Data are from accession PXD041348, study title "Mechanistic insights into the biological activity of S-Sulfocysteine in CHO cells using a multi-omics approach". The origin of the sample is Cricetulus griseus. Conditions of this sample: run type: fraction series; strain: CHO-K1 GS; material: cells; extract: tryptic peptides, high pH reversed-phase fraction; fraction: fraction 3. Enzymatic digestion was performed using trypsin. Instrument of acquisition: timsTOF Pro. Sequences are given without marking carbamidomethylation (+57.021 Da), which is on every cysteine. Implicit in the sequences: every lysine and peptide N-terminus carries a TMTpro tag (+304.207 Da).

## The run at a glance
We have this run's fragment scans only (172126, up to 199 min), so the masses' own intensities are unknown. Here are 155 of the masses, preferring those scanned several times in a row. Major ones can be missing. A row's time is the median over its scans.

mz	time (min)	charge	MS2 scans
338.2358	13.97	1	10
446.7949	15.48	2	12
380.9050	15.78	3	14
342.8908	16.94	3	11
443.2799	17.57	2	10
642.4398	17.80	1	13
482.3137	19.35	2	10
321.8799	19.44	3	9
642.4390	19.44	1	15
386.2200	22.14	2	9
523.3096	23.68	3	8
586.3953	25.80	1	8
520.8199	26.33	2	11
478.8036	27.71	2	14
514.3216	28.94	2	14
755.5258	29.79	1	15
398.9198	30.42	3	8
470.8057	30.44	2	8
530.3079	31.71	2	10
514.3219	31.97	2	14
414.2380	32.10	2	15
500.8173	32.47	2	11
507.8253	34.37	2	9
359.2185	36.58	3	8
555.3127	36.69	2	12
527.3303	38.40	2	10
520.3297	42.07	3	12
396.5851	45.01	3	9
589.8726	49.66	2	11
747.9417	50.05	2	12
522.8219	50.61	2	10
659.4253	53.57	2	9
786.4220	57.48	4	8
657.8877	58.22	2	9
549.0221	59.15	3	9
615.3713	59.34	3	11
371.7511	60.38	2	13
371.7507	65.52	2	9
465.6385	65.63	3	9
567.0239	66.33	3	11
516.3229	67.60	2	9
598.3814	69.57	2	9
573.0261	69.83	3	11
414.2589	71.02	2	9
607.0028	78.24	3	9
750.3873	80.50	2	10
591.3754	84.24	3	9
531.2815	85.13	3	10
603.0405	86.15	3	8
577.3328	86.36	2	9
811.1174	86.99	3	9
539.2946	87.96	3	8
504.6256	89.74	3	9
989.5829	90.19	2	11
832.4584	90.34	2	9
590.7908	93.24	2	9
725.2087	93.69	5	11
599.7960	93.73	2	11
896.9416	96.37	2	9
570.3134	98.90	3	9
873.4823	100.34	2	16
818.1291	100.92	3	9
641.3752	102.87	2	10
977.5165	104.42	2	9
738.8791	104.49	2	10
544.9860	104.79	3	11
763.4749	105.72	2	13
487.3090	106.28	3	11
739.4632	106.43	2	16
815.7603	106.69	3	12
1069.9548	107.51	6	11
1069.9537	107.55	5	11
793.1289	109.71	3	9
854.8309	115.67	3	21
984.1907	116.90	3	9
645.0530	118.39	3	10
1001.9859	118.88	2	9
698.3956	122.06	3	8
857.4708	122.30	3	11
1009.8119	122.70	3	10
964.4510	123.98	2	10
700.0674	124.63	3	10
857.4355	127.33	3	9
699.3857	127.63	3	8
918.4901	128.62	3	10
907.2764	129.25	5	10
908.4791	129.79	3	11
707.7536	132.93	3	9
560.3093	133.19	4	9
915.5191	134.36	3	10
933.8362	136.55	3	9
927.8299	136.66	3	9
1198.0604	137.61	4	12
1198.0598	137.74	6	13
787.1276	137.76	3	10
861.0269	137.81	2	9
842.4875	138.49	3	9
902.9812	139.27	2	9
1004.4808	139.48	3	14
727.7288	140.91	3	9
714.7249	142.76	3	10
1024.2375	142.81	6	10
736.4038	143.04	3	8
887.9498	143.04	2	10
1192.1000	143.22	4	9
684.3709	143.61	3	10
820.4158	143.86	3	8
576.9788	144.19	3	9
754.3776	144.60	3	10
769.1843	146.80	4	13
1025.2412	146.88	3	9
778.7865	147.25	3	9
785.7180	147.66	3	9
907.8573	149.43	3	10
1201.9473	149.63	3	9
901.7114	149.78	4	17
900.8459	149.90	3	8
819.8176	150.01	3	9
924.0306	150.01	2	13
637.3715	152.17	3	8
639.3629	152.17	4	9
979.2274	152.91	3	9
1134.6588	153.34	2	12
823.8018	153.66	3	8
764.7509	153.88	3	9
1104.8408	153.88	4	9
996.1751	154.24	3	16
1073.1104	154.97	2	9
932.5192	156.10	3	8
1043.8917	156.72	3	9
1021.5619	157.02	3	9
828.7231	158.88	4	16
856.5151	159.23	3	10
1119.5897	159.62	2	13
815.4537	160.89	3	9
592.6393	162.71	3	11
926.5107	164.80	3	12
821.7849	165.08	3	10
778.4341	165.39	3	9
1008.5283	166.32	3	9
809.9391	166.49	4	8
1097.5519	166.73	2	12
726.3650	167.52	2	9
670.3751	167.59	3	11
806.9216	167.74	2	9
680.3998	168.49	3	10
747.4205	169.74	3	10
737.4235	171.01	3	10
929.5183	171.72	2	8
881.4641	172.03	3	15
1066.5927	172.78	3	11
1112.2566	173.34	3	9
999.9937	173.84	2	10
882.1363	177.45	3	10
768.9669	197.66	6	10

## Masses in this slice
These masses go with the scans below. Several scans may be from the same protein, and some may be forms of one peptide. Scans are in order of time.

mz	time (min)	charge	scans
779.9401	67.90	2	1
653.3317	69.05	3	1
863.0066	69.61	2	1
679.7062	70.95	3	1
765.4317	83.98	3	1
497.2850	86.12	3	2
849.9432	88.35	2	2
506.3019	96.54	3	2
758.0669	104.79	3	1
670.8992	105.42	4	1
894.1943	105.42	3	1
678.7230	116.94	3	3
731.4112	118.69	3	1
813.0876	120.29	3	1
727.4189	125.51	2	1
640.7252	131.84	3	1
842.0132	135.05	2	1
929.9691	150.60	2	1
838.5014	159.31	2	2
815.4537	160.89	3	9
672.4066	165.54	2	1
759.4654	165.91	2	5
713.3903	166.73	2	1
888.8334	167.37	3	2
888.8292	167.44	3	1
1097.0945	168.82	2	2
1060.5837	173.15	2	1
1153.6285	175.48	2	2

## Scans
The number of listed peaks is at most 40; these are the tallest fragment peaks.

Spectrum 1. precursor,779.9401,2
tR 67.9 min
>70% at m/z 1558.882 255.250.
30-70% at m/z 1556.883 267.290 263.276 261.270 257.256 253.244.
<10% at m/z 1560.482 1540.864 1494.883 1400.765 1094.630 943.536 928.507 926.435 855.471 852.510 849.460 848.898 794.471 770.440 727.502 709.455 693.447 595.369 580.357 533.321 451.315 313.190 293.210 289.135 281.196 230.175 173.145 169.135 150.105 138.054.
Suggested sequence: CATQTLEK 0.90
Peak annotations: 451.315 -> y(1) | 580.357 -> y(2) | 693.447 -> y(3) | 1094.630 -> y(7) | 1558.882 -> p

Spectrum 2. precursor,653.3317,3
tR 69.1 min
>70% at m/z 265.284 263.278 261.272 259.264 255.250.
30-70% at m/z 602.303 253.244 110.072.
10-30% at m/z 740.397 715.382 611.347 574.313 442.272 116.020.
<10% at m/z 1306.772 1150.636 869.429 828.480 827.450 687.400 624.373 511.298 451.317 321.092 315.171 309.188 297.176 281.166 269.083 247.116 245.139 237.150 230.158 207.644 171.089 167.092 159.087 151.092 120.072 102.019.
Suggested sequence: HCLLTCEECK 0.99
Peak annotations: 110.072 -> immonium H | 442.272 -> b(1) | 451.317 -> y(1) | 574.313 -> a(2) | 602.303 -> b(2) | 611.347 -> y(2) | 687.400 -> a(3) | 715.382 -> b(3) | 740.397 -> y(3) | 828.480 -> b(4) | 869.429 -> y(4)

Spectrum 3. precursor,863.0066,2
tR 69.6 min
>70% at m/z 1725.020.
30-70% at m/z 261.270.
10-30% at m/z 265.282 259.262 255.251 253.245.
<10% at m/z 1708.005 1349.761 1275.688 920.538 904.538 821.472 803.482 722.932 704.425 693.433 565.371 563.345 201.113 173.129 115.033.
Suggested sequence: ASQLTVQQNK 0.90
Peak annotations: 563.345 -> a(3) | 565.371 -> y(2) | 693.433 -> y(3) | 704.425 -> b(4) | 821.472 -> y(4) | 904.538 -> b(6) | 920.538 -> y(5) | 1349.761 -> y(9)

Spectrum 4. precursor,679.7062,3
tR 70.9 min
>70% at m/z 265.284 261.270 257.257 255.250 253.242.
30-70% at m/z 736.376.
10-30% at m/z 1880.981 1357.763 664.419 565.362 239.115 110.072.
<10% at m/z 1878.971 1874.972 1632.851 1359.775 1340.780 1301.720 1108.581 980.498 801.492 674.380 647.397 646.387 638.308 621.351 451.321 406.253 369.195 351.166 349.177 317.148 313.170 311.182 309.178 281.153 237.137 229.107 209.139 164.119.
Suggested sequence: TSQDPFQQHVNK 0.99
Peak annotations: 110.072 -> immonium H | 451.321 -> y(1) | 565.362 -> y(2) | 621.351 -> b(3) | 647.397 -> y(3)-NH3 | 664.419 -> y(3) | 736.376 -> b(4) | 801.492 -> y(4) | 980.498 -> b(6) | 1108.581 -> b(7) | 1301.720 -> y(8)

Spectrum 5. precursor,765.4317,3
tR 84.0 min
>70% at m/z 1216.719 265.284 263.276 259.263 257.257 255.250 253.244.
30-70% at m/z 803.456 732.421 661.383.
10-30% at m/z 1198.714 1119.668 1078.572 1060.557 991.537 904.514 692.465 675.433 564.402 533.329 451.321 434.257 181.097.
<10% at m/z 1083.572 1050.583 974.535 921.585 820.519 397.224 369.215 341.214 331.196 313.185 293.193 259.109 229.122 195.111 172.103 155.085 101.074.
Suggested sequence: EVQAATSSPPTTQQLK 0.99
Peak annotations: 195.111 -> int(PP) | 434.257 -> b(1) | 451.321 -> y(1) | 533.329 -> b(2) | 564.402 -> y(2) | 661.383 -> b(3) | 675.433 -> y(3)-NH3 | 692.465 -> y(3) | 732.421 -> b(4) | 803.456 -> b(5) | 820.519 -> y(4) | 904.514 -> b(6) | 991.537 -> b(7) | 1060.557 -> b(8)-H2O | 1078.572 -> b(8) | 1119.668 -> y(7) | 1198.714 -> y(8)-H2O | 1216.719 -> y(8)

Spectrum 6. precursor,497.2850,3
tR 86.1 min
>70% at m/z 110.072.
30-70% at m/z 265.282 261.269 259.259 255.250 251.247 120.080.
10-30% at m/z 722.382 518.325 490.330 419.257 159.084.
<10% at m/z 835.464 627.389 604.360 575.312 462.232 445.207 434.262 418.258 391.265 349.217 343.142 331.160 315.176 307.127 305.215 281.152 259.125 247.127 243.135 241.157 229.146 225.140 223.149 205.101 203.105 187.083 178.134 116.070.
Suggested sequence: NVHLFITGER 0.99
Peak annotations: 110.072 -> immonium H | 120.080 -> immonium F | 305.215 -> tag ion | 391.265 -> a(1) | 419.257 -> b(1) | 445.207 -> y(4)-NH3 | 462.232 -> y(4) | 490.330 -> a(2) | 518.325 -> b(2) | 575.312 -> y(5) | 627.389 -> a(3) | 722.382 -> y(6) | 835.464 -> y(7)

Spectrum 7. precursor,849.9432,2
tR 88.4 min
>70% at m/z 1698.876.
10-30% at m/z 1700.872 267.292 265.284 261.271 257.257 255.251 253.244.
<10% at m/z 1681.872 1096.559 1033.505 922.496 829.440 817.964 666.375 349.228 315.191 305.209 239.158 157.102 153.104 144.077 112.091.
Suggested sequence: VFDQQSSPMVTR 0.90
Peak annotations: 666.375 -> b(3) | 922.496 -> b(5) | 1033.505 -> y(9) | 1096.559 -> b(7) | 1698.876 -> p

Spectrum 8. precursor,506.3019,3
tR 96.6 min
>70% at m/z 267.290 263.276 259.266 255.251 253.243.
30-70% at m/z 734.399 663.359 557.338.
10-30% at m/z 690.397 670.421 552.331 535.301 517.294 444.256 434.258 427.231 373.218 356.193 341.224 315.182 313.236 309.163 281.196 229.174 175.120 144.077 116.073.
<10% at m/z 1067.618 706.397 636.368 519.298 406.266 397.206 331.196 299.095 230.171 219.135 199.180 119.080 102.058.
Suggested sequence: ETQALILAPTR 0.99
Peak annotations: 175.120 -> y(1) | 356.193 -> y(3)-NH3 | 373.218 -> y(3) | 406.266 -> a(1) | 427.231 -> y(4)-NH3 | 434.258 -> b(1) | 444.256 -> y(4) | 517.294 -> b(2)-H2O | 535.301 -> b(2) | 557.338 -> y(5) | 663.359 -> b(3) | 670.421 -> y(6) | 734.399 -> b(4)

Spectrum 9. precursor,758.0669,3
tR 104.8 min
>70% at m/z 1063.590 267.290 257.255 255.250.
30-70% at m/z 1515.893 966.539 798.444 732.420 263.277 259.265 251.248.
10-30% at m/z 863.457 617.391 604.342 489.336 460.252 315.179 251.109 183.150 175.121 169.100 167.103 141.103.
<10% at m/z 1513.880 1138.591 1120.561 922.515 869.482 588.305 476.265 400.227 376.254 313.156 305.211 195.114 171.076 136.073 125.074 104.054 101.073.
Suggested sequence: ALQDMSSTAPPAPLQPSTR 0.99
Peak annotations: 104.054 -> immonium M | 175.121 -> y(1) | 376.254 -> b(1) | 460.252 -> y(4) | 489.336 -> b(2) | 588.305 -> y(5) | 604.342 -> int(PPAPLQ) | 617.391 -> b(3) | 732.420 -> b(4) | 798.444 -> y(7) | 863.457 -> b(5) | 869.482 -> y(8) | 966.539 -> y(9) | 1063.590 -> y(10) | 1120.561 -> b(8)-H2O | 1138.591 -> b(8)

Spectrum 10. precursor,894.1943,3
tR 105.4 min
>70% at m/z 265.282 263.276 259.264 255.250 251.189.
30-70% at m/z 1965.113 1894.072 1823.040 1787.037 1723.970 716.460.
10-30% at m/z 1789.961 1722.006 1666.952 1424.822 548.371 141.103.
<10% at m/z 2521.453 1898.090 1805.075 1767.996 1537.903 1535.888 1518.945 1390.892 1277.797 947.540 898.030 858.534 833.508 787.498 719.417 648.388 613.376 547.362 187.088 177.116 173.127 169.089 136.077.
Suggested sequence: LKSEGTAELEGVAAPAPK 0.99
Peak annotations: 548.371 -> y(2) | 648.388 -> b(7)++ | 716.460 -> y(4) | 787.498 -> y(5) | 858.534 -> y(6) | 947.540 -> b(13)++ | 1424.822 -> b(8) | 1537.903 -> b(9) | 1666.952 -> b(10) | 1723.970 -> b(11) | 1823.040 -> b(12) | 1894.072 -> b(13) | 1965.113 -> b(14)

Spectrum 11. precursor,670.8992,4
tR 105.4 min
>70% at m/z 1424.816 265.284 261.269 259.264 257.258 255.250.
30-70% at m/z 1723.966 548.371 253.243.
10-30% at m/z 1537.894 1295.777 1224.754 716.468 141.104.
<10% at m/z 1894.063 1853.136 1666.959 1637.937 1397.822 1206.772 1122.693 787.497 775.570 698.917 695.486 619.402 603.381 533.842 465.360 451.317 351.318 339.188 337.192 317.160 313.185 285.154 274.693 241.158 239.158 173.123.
The same neutral mass as scan 10, in a different charge state and at about the same time. Shared peaks include that scan's b(8), b(9), b(10), b(11), b(13), y(2), y(4) and y(5).
Suggested sequence: LKSEGTAELEGVAAPAPK 0.99
Peak annotations: 274.693 -> y(2)++ | 451.317 -> y(1) | 533.842 -> b(4)++ | 548.371 -> y(2) | 619.402 -> y(3) | 716.468 -> y(4) | 787.497 -> y(5) | 1224.754 -> b(6) | 1295.777 -> b(7) | 1424.816 -> b(8) | 1537.894 -> b(9) | 1666.959 -> b(10) | 1723.966 -> b(11) | 1894.063 -> b(13)

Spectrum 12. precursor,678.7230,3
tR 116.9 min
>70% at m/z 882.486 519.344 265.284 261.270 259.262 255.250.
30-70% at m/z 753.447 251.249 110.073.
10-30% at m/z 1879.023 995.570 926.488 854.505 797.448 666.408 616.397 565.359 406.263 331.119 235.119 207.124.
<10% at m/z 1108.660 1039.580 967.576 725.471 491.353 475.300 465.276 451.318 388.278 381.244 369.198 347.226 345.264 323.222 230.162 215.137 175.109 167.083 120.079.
Suggested sequence: TLPHEILEMTNK 0.99
Peak annotations: 110.073 -> immonium H | 207.124 -> int(PH-CO) | 235.119 -> int(PH) | 406.263 -> b(1) | 451.318 -> y(1) | 491.353 -> a(2) | 519.344 -> b(2) | 565.359 -> y(2) | 616.397 -> b(3) | 666.408 -> y(3) | 753.447 -> b(4) | 797.448 -> y(4) | 854.505 -> a(5) | 882.486 -> b(5) | 926.488 -> y(5) | 995.570 -> b(6) | 1039.580 -> y(6) | 1108.660 -> b(7)

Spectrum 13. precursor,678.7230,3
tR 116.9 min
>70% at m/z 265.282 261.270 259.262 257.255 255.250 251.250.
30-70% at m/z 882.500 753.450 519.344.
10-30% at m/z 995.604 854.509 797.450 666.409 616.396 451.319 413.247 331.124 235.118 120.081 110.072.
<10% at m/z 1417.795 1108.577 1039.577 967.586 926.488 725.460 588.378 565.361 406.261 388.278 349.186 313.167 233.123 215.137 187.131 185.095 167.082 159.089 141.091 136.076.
Same precursor as scan 12 and at about the same time. Shared peaks include scan 12's b(4), b(5), y(1), y(2), y(3), y(4), y(5) and y(6).
Suggested sequence: TLPHEILEMTNK 0.99
Peak annotations: 110.072 -> immonium H | 406.261 -> b(1) | 451.319 -> y(1) | 519.344 -> b(2) | 565.361 -> y(2) | 616.396 -> b(3) | 666.409 -> y(3) | 725.460 -> a(4) | 753.450 -> b(4) | 797.450 -> y(4) | 854.509 -> a(5) | 882.500 -> b(5) | 926.488 -> y(5) | 1039.577 -> y(6)

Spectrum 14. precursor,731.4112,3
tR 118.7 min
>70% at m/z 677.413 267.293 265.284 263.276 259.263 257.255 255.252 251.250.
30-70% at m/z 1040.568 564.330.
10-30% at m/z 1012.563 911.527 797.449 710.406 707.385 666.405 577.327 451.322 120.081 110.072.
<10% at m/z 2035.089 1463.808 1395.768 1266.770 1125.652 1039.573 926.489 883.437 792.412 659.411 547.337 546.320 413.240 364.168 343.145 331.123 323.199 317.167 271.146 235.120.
Relative to scan 12, this peptide measures about 158.06 Da heavier. The peaks in common include scan 12's y(1), y(3), y(4), y(5) and y(6). Shifted by that mass: scan 12's b(1) to 564.330 (b(3) here), b(2) to 677.413 (b(4) here), b(4) to 911.527 (b(6) here), b(5) to 1040.568 (b(7) here).
Suggested sequence: SATLPHEILEMTNK 0.99
Peak annotations: 110.072 -> immonium H | 451.322 -> y(1) | 546.320 -> b(3)-H2O | 564.330 -> b(3) | 577.327 -> b(8)++ | 659.411 -> b(4)-H2O | 666.405 -> y(3) | 677.413 -> b(4) | 797.449 -> y(4) | 911.527 -> b(6) | 926.489 -> y(5) | 1039.573 -> y(6) | 1040.568 -> b(7) | 1395.768 -> b(10)

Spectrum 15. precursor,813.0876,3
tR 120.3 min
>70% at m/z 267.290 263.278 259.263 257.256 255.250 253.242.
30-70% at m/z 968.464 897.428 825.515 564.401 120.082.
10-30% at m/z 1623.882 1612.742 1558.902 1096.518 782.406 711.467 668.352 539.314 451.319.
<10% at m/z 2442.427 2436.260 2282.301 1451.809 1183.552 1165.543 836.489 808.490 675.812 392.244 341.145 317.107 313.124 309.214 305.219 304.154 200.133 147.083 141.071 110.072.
Suggested sequence: SFENDAQSSDNINFLK 0.99
Peak annotations: 120.082 -> immonium F | 317.107 -> int(SDN) | 392.244 -> b(1) | 451.319 -> y(1) | 539.314 -> b(2) | 564.401 -> y(2) | 668.352 -> b(3) | 711.467 -> y(3) | 782.406 -> b(4) | 808.490 -> y(4)-NH3 | 825.515 -> y(4) | 897.428 -> b(5) | 968.464 -> b(6) | 1096.518 -> b(7) | 1165.543 -> b(8)-H2O | 1183.552 -> b(8) | 1612.742 -> b(12)

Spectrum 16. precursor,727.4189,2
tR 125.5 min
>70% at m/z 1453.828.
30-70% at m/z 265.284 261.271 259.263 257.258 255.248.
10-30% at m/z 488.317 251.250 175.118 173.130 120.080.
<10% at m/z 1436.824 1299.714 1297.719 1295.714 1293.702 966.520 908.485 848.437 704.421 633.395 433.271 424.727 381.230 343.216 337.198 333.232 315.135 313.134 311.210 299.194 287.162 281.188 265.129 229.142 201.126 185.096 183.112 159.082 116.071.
Suggested sequence: QLSAFDISLR 0.90
Peak annotations: 120.080 -> immonium F | 175.118 -> y(1) | 433.271 -> b(1) | 488.317 -> y(4) | 633.395 -> b(3) | 704.421 -> b(4) | 908.485 -> y(8) | 966.520 -> b(6) | 1453.828 -> p

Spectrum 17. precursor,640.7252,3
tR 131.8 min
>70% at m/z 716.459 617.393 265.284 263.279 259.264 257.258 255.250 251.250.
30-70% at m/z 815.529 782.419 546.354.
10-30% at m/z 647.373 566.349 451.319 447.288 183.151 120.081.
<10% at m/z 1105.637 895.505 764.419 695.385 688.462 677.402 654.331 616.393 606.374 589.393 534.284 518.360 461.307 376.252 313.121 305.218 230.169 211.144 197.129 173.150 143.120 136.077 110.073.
Suggested sequence: AAVAVVPLISEDK 0.99
Peak annotations: 376.252 -> b(1) | 447.288 -> b(2) | 451.319 -> y(1) | 518.360 -> a(3) | 546.354 -> b(3) | 566.349 -> y(2) | 617.393 -> b(4) | 688.462 -> a(5) | 695.385 -> y(3) | 716.459 -> b(5) | 764.419 -> y(4)-H2O | 782.419 -> y(4) | 815.529 -> b(6) | 895.505 -> y(5) | 1105.637 -> y(7)

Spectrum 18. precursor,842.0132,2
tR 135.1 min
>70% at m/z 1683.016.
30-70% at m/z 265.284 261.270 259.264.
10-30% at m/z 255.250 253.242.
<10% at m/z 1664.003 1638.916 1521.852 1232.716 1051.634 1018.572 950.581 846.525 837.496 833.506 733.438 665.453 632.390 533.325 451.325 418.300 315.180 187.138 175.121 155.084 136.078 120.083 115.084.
Suggested sequence: LDVTLGDLTK 0.90
Peak annotations: 418.300 -> b(1) | 451.325 -> y(1) | 533.325 -> b(2) | 632.390 -> b(3) | 665.453 -> y(3) | 733.438 -> b(4) | 833.506 -> p-NH3++ | 837.496 -> y(5) | 846.525 -> b(5) | 950.581 -> y(6) | 1018.572 -> b(7) | 1051.634 -> y(7) | 1232.716 -> b(9) | 1683.016 -> p

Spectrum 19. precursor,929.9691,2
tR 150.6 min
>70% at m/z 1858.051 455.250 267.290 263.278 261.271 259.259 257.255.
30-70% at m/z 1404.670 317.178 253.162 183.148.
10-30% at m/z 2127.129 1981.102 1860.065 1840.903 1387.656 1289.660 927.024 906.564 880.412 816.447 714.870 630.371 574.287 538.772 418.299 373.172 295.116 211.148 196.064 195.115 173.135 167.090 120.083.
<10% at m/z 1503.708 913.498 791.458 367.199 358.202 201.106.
Suggested sequence: IPDWCSLNNPPLE 0.80; else something unlisted 0.20
Peak annotations: 358.202 -> y(3) | 418.299 -> b(1) | 455.250 -> y(4) | 630.371 -> b(3) | 816.447 -> b(4) | 1387.656 -> b(9)-NH3 | 1404.670 -> b(9)

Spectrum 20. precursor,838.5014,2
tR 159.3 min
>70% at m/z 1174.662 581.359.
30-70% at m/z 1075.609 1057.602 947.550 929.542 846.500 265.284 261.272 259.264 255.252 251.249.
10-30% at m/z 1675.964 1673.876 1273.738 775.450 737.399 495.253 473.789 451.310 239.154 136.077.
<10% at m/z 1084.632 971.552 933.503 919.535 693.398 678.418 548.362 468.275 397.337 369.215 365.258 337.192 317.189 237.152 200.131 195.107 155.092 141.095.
Suggested sequence: YLPPATQVVLISA 0.99
Peak annotations: 136.077 -> immonium Y | 468.275 -> b(1) | 495.253 -> int(PPATQ) | 581.359 -> b(2) | 678.418 -> b(3) | 775.450 -> b(4) | 846.500 -> b(5) | 929.542 -> b(6)-H2O | 947.550 -> b(6) | 1057.602 -> b(7)-H2O | 1075.609 -> b(7) | 1174.662 -> b(8) | 1273.738 -> b(9)

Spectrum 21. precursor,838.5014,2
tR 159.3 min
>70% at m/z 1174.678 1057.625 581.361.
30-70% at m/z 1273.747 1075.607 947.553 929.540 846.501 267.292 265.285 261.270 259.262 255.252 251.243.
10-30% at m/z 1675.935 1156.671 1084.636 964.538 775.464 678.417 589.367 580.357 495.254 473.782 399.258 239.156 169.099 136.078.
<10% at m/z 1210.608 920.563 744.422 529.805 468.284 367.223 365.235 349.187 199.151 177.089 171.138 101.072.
Same precursor as scan 20 and at about the same time. The peaks in common include scan 20's b(2), b(3), b(4), b(5), b(6), b(7), b(8) and b(9).
Suggested sequence: YLPPATQVVLISA 0.99
Peak annotations: 101.072 -> immonium Q | 136.078 -> immonium Y | 169.099 -> int(PA) | 177.089 -> y(2) | 468.284 -> b(1) | 495.254 -> int(PPATQ) | 581.361 -> b(2) | 678.417 -> b(3) | 775.464 -> b(4) | 846.501 -> b(5) | 929.540 -> b(6)-H2O | 947.553 -> b(6) | 1075.607 -> b(7) | 1156.671 -> b(8)-H2O | 1174.678 -> b(8) | 1273.747 -> b(9)

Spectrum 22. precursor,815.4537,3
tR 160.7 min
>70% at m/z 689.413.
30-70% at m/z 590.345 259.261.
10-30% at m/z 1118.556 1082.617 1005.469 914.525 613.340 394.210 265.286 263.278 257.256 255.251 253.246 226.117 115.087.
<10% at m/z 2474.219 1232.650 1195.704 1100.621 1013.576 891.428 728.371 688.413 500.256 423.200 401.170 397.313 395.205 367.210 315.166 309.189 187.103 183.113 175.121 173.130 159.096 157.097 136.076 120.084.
Suggested sequence: GLDVPQVSLIINYDLPNNR 0.99
Peak annotations: 136.076 -> immonium Y | 175.121 -> y(1) | 226.117 -> int(PQ) | 315.166 -> int(QVS) | 500.256 -> y(4) | 590.345 -> b(3) | 613.340 -> y(5) | 689.413 -> b(4) | 728.371 -> y(6) | 891.428 -> y(7) | 914.525 -> b(6) | 1005.469 -> y(8) | 1082.617 -> b(8)-H2O | 1100.621 -> b(8) | 1118.556 -> y(9) | 1195.704 -> b(9)-H2O

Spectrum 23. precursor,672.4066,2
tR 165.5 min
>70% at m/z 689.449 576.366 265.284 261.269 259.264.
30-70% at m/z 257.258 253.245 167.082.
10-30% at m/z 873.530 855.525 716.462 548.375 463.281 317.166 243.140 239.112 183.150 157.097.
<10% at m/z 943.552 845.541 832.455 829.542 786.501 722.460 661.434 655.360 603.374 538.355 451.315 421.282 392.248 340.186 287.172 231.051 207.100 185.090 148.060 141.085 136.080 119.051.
Suggested sequence: SALLPSPLEL 0.99
Peak annotations: 340.186 -> int(PLE) | 392.248 -> b(1) | 463.281 -> b(2) | 548.375 -> a(3) | 576.366 -> b(3) | 655.360 -> y(6) | 689.449 -> b(4) | 786.501 -> b(5) | 845.541 -> a(6) | 855.525 -> b(6)-H2O | 873.530 -> b(6)

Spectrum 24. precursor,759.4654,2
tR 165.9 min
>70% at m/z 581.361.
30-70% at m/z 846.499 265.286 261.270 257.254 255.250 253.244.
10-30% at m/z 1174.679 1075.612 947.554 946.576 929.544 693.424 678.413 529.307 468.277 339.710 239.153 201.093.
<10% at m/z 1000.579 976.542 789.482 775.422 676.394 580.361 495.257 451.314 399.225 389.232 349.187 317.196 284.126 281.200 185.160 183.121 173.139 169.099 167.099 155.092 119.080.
Against scan 20, this peptide measures about 158.07 Da lighter. Shared peaks include that scan's b(1), b(2), b(3), b(5), b(6), b(7) and b(8).
Suggested sequence: YLPPATQVVLI 0.99
Peak annotations: 468.277 -> b(1) | 495.257 -> int(PPATQ) | 581.361 -> b(2) | 678.413 -> b(3) | 846.499 -> b(5) | 929.544 -> b(6)-H2O | 947.554 -> b(6) | 1075.612 -> b(7) | 1174.679 -> b(8)

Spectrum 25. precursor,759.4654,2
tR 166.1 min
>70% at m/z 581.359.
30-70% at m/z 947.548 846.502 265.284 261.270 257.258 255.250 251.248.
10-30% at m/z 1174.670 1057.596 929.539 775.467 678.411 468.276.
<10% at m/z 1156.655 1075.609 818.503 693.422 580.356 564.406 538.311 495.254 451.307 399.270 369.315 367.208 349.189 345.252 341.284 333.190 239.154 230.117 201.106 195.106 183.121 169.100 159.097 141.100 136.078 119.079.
Same precursor as scan 24 and at about the same time. Shared peaks include scan 24's b(1), b(2), b(3), b(5), b(6), b(7) and b(8).
Suggested sequence: YLPPATQVVLI 0.99
Peak annotations: 468.276 -> b(1) | 495.254 -> int(PPATQ) | 581.359 -> b(2) | 678.411 -> b(3) | 775.467 -> b(4) | 818.503 -> a(5) | 846.502 -> b(5) | 929.539 -> b(6)-H2O | 947.548 -> b(6) | 1057.596 -> b(7)-H2O | 1075.609 -> b(7) | 1156.655 -> b(8)-H2O | 1174.670 -> b(8)

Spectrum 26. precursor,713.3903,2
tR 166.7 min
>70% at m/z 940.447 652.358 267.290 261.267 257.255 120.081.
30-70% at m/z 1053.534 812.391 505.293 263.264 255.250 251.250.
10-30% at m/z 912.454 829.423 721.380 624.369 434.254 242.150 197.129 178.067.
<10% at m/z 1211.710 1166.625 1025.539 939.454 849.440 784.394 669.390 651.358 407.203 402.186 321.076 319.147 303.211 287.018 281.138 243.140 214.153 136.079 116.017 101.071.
Suggested sequence: EAFCQLLQL 0.99
Peak annotations: 101.071 -> immonium Q | 120.081 -> immonium F | 242.150 -> y(2)-H2O | 434.254 -> b(1) | 505.293 -> b(2) | 624.369 -> a(3) | 652.358 -> b(3) | 784.394 -> a(4) | 812.391 -> b(4) | 912.454 -> a(5) | 940.447 -> b(5) | 1025.539 -> a(6) | 1053.534 -> b(6) | 1166.625 -> b(7)

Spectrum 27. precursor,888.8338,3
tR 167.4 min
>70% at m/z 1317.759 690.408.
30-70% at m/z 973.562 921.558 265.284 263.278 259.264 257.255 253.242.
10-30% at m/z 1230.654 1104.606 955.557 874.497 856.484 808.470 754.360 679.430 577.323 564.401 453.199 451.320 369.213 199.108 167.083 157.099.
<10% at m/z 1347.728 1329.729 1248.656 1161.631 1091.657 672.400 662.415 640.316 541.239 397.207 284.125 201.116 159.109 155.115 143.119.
Suggested sequence: GQSLPSVMGSVPEGILEDIK 0.99
Peak annotations: 284.125 -> int(PEG) | 397.207 -> int(PEGI) | 451.320 -> y(1) | 564.401 -> y(2) | 577.323 -> b(3) | 662.415 -> y(3)-NH3 | 672.400 -> b(4)-H2O | 679.430 -> y(3) | 690.408 -> b(4) | 808.470 -> y(4) | 856.484 -> b(6)-H2O | 874.497 -> b(6) | 921.558 -> y(5) | 955.557 -> b(7)-H2O | 973.562 -> b(7) | 1091.657 -> y(7) | 1104.606 -> b(8) | 1161.631 -> b(9) | 1230.654 -> b(10)-H2O | 1248.656 -> b(10) | 1317.759 -> y(9) | 1329.729 -> b(11)-H2O | 1347.728 -> b(11)

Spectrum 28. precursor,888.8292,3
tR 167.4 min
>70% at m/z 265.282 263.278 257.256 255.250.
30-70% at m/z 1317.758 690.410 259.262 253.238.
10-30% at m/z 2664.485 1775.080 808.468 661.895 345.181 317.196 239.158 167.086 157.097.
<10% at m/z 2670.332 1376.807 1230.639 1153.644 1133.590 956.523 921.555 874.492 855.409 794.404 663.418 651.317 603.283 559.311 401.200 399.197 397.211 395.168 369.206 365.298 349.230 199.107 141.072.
The same precursor as scan 27 and at about the same time. The peaks in common include that scan's b(4), b(6), y(4), y(5) and y(9).
Suggested sequence: GQSLPSVMGSVPEGILEDIK 0.90
Peak annotations: 559.311 -> b(3)-H2O | 690.410 -> b(4) | 808.468 -> y(4) | 874.492 -> b(6) | 921.555 -> y(5) | 956.523 -> b(7)-NH3 | 1230.639 -> b(10)-H2O | 1317.758 -> y(9) | 2664.485 -> p

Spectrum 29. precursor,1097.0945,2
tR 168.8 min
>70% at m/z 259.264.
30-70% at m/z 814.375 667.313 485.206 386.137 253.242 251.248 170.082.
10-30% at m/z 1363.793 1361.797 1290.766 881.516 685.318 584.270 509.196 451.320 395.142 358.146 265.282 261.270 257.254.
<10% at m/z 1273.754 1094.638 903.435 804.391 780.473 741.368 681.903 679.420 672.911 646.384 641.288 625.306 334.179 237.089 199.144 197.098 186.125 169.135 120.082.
Suggested sequence: not identified

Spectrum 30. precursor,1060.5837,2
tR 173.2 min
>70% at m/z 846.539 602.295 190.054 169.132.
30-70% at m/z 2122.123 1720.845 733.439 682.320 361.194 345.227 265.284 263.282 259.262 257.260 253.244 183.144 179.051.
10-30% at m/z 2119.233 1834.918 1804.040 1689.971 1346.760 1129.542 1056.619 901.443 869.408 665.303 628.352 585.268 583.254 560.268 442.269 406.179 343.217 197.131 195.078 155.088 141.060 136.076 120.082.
Suggested sequence: ESLVLPIYEGIPVLNC 0.50; else something unlisted 0.50
Peak annotations: 136.076 -> immonium Y | 179.051 -> y(1) | 406.179 -> y(3) | 585.268 -> y(5)-NH3 | 602.295 -> y(5) | 733.439 -> b(4) | 846.539 -> b(5) | 901.443 -> y(8)

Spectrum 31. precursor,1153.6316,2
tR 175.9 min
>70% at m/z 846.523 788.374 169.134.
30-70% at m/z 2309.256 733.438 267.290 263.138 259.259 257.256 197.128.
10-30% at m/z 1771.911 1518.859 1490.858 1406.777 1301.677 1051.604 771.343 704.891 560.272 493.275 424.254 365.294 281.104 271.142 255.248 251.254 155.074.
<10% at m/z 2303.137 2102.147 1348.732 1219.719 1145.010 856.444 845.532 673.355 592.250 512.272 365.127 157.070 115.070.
Suggested sequence: ESLVLPIYEGIPVLNCW 0.75; else something unlisted 0.25
Peak annotations: 365.127 -> y(2) | 424.254 -> int(PVLN) | 560.272 -> int(PIYEG) | 592.250 -> y(4) | 673.355 -> int(PIYEGI) | 733.438 -> b(4) | 771.343 -> y(6)-NH3 | 788.374 -> y(6) | 846.523 -> b(5) | 1219.719 -> b(8) | 1518.859 -> b(11) | 2102.147 -> b(16)

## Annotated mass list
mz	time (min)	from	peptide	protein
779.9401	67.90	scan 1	CATQTLEK	Zc3h11a
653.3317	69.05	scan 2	HCLLTCEECK	Ociad2
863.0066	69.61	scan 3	ASQLTVQQNK	Zc3h11a
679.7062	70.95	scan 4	TSQDPFQQHVNK	Utp25
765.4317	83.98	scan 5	EVQAATSSPPTTQQLK	Utp25
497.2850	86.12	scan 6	NVHLFITGER	Utp25
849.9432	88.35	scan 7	VFDQQSSPMVTR	Inppl1
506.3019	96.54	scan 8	ETQALILAPTR	Eif4a3
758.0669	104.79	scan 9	ALQDMSSTAPPAPLQPSTR	Inppl1
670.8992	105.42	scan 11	LKSEGTAELEGVAAPAPK	Inppl1
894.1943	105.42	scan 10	LKSEGTAELEGVAAPAPK	Inppl1
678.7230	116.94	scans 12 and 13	TLPHEILEMTNK	Eif4a3
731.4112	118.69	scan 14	SATLPHEILEMTNK	Eif4a3
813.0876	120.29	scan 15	SFENDAQSSDNINFLK	Inppl1
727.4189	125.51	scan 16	QLSAFDISLR	Inppl1
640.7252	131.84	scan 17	AAVAVVPLISEDK	Zc3h11a
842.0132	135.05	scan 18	LDVTLGDLTK	Inppl1
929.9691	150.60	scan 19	IPDWCSLNNPPLE (uncertain)	Actr10, if the peptide is right
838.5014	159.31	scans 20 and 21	YLPPATQVVLISA	Eif4a3
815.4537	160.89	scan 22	GLDVPQVSLIINYDLPNNR	Eif4a3
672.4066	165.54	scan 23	SALLPSPLEL	Inppl1
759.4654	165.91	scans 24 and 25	YLPPATQVVLI	Eif4a3
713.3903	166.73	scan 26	EAFCQLLQL	Inppl1
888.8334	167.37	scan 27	GQSLPSVMGSVPEGILEDIK	Actr10
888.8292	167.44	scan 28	GQSLPSVMGSVPEGILEDIK	Actr10
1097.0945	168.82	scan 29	unknown	-
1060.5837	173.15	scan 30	ESLVLPIYEGIPVLNC (uncertain)	Actr10, if the peptide is right
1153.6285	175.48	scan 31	ESLVLPIYEGIPVLNCW (uncertain)	Actr10, if the peptide is right

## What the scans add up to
- Scans 1, 3 and 17: 3 peptides of Zinc finger CCCH domain-containing protein 11A isoform X4 (Zc3h11a, A0A9J7GXN8). These scans cover residues 115-124, 617-624 and 681-693 of its 791 residues.
- Scans 4, 5 and 6: 3 peptides of U3 small nucleolar RNA-associated protein 25 homolog (Utp25, A0A8C2QLE2). These scans cover residues 183-194, 200-215 and 745-754 of its 754 residues.
- Scans 7, 9, 10, 11, 15, 16, 18, 23 and 26: 8 peptides of Phosphatidylinositol 3,4,5-trisphosphate 5-phosphatase 2 (Inppl1, A0A061IIA1). These scans cover residues 231-242, 281-299, 313-322, 399-407, 586-595, 777-792, 958-975 and 1139-1148 of its 1253 residues.
- Scans 8, 12, 13, 14, 20, 21, 22, 24 and 25: 6 peptides of Eukaryotic initiation factor 4A-III (Eif4a3, A0A8C2QNE7). These scans cover residues 106-116, 207-231 and 340-358 of its 411 residues.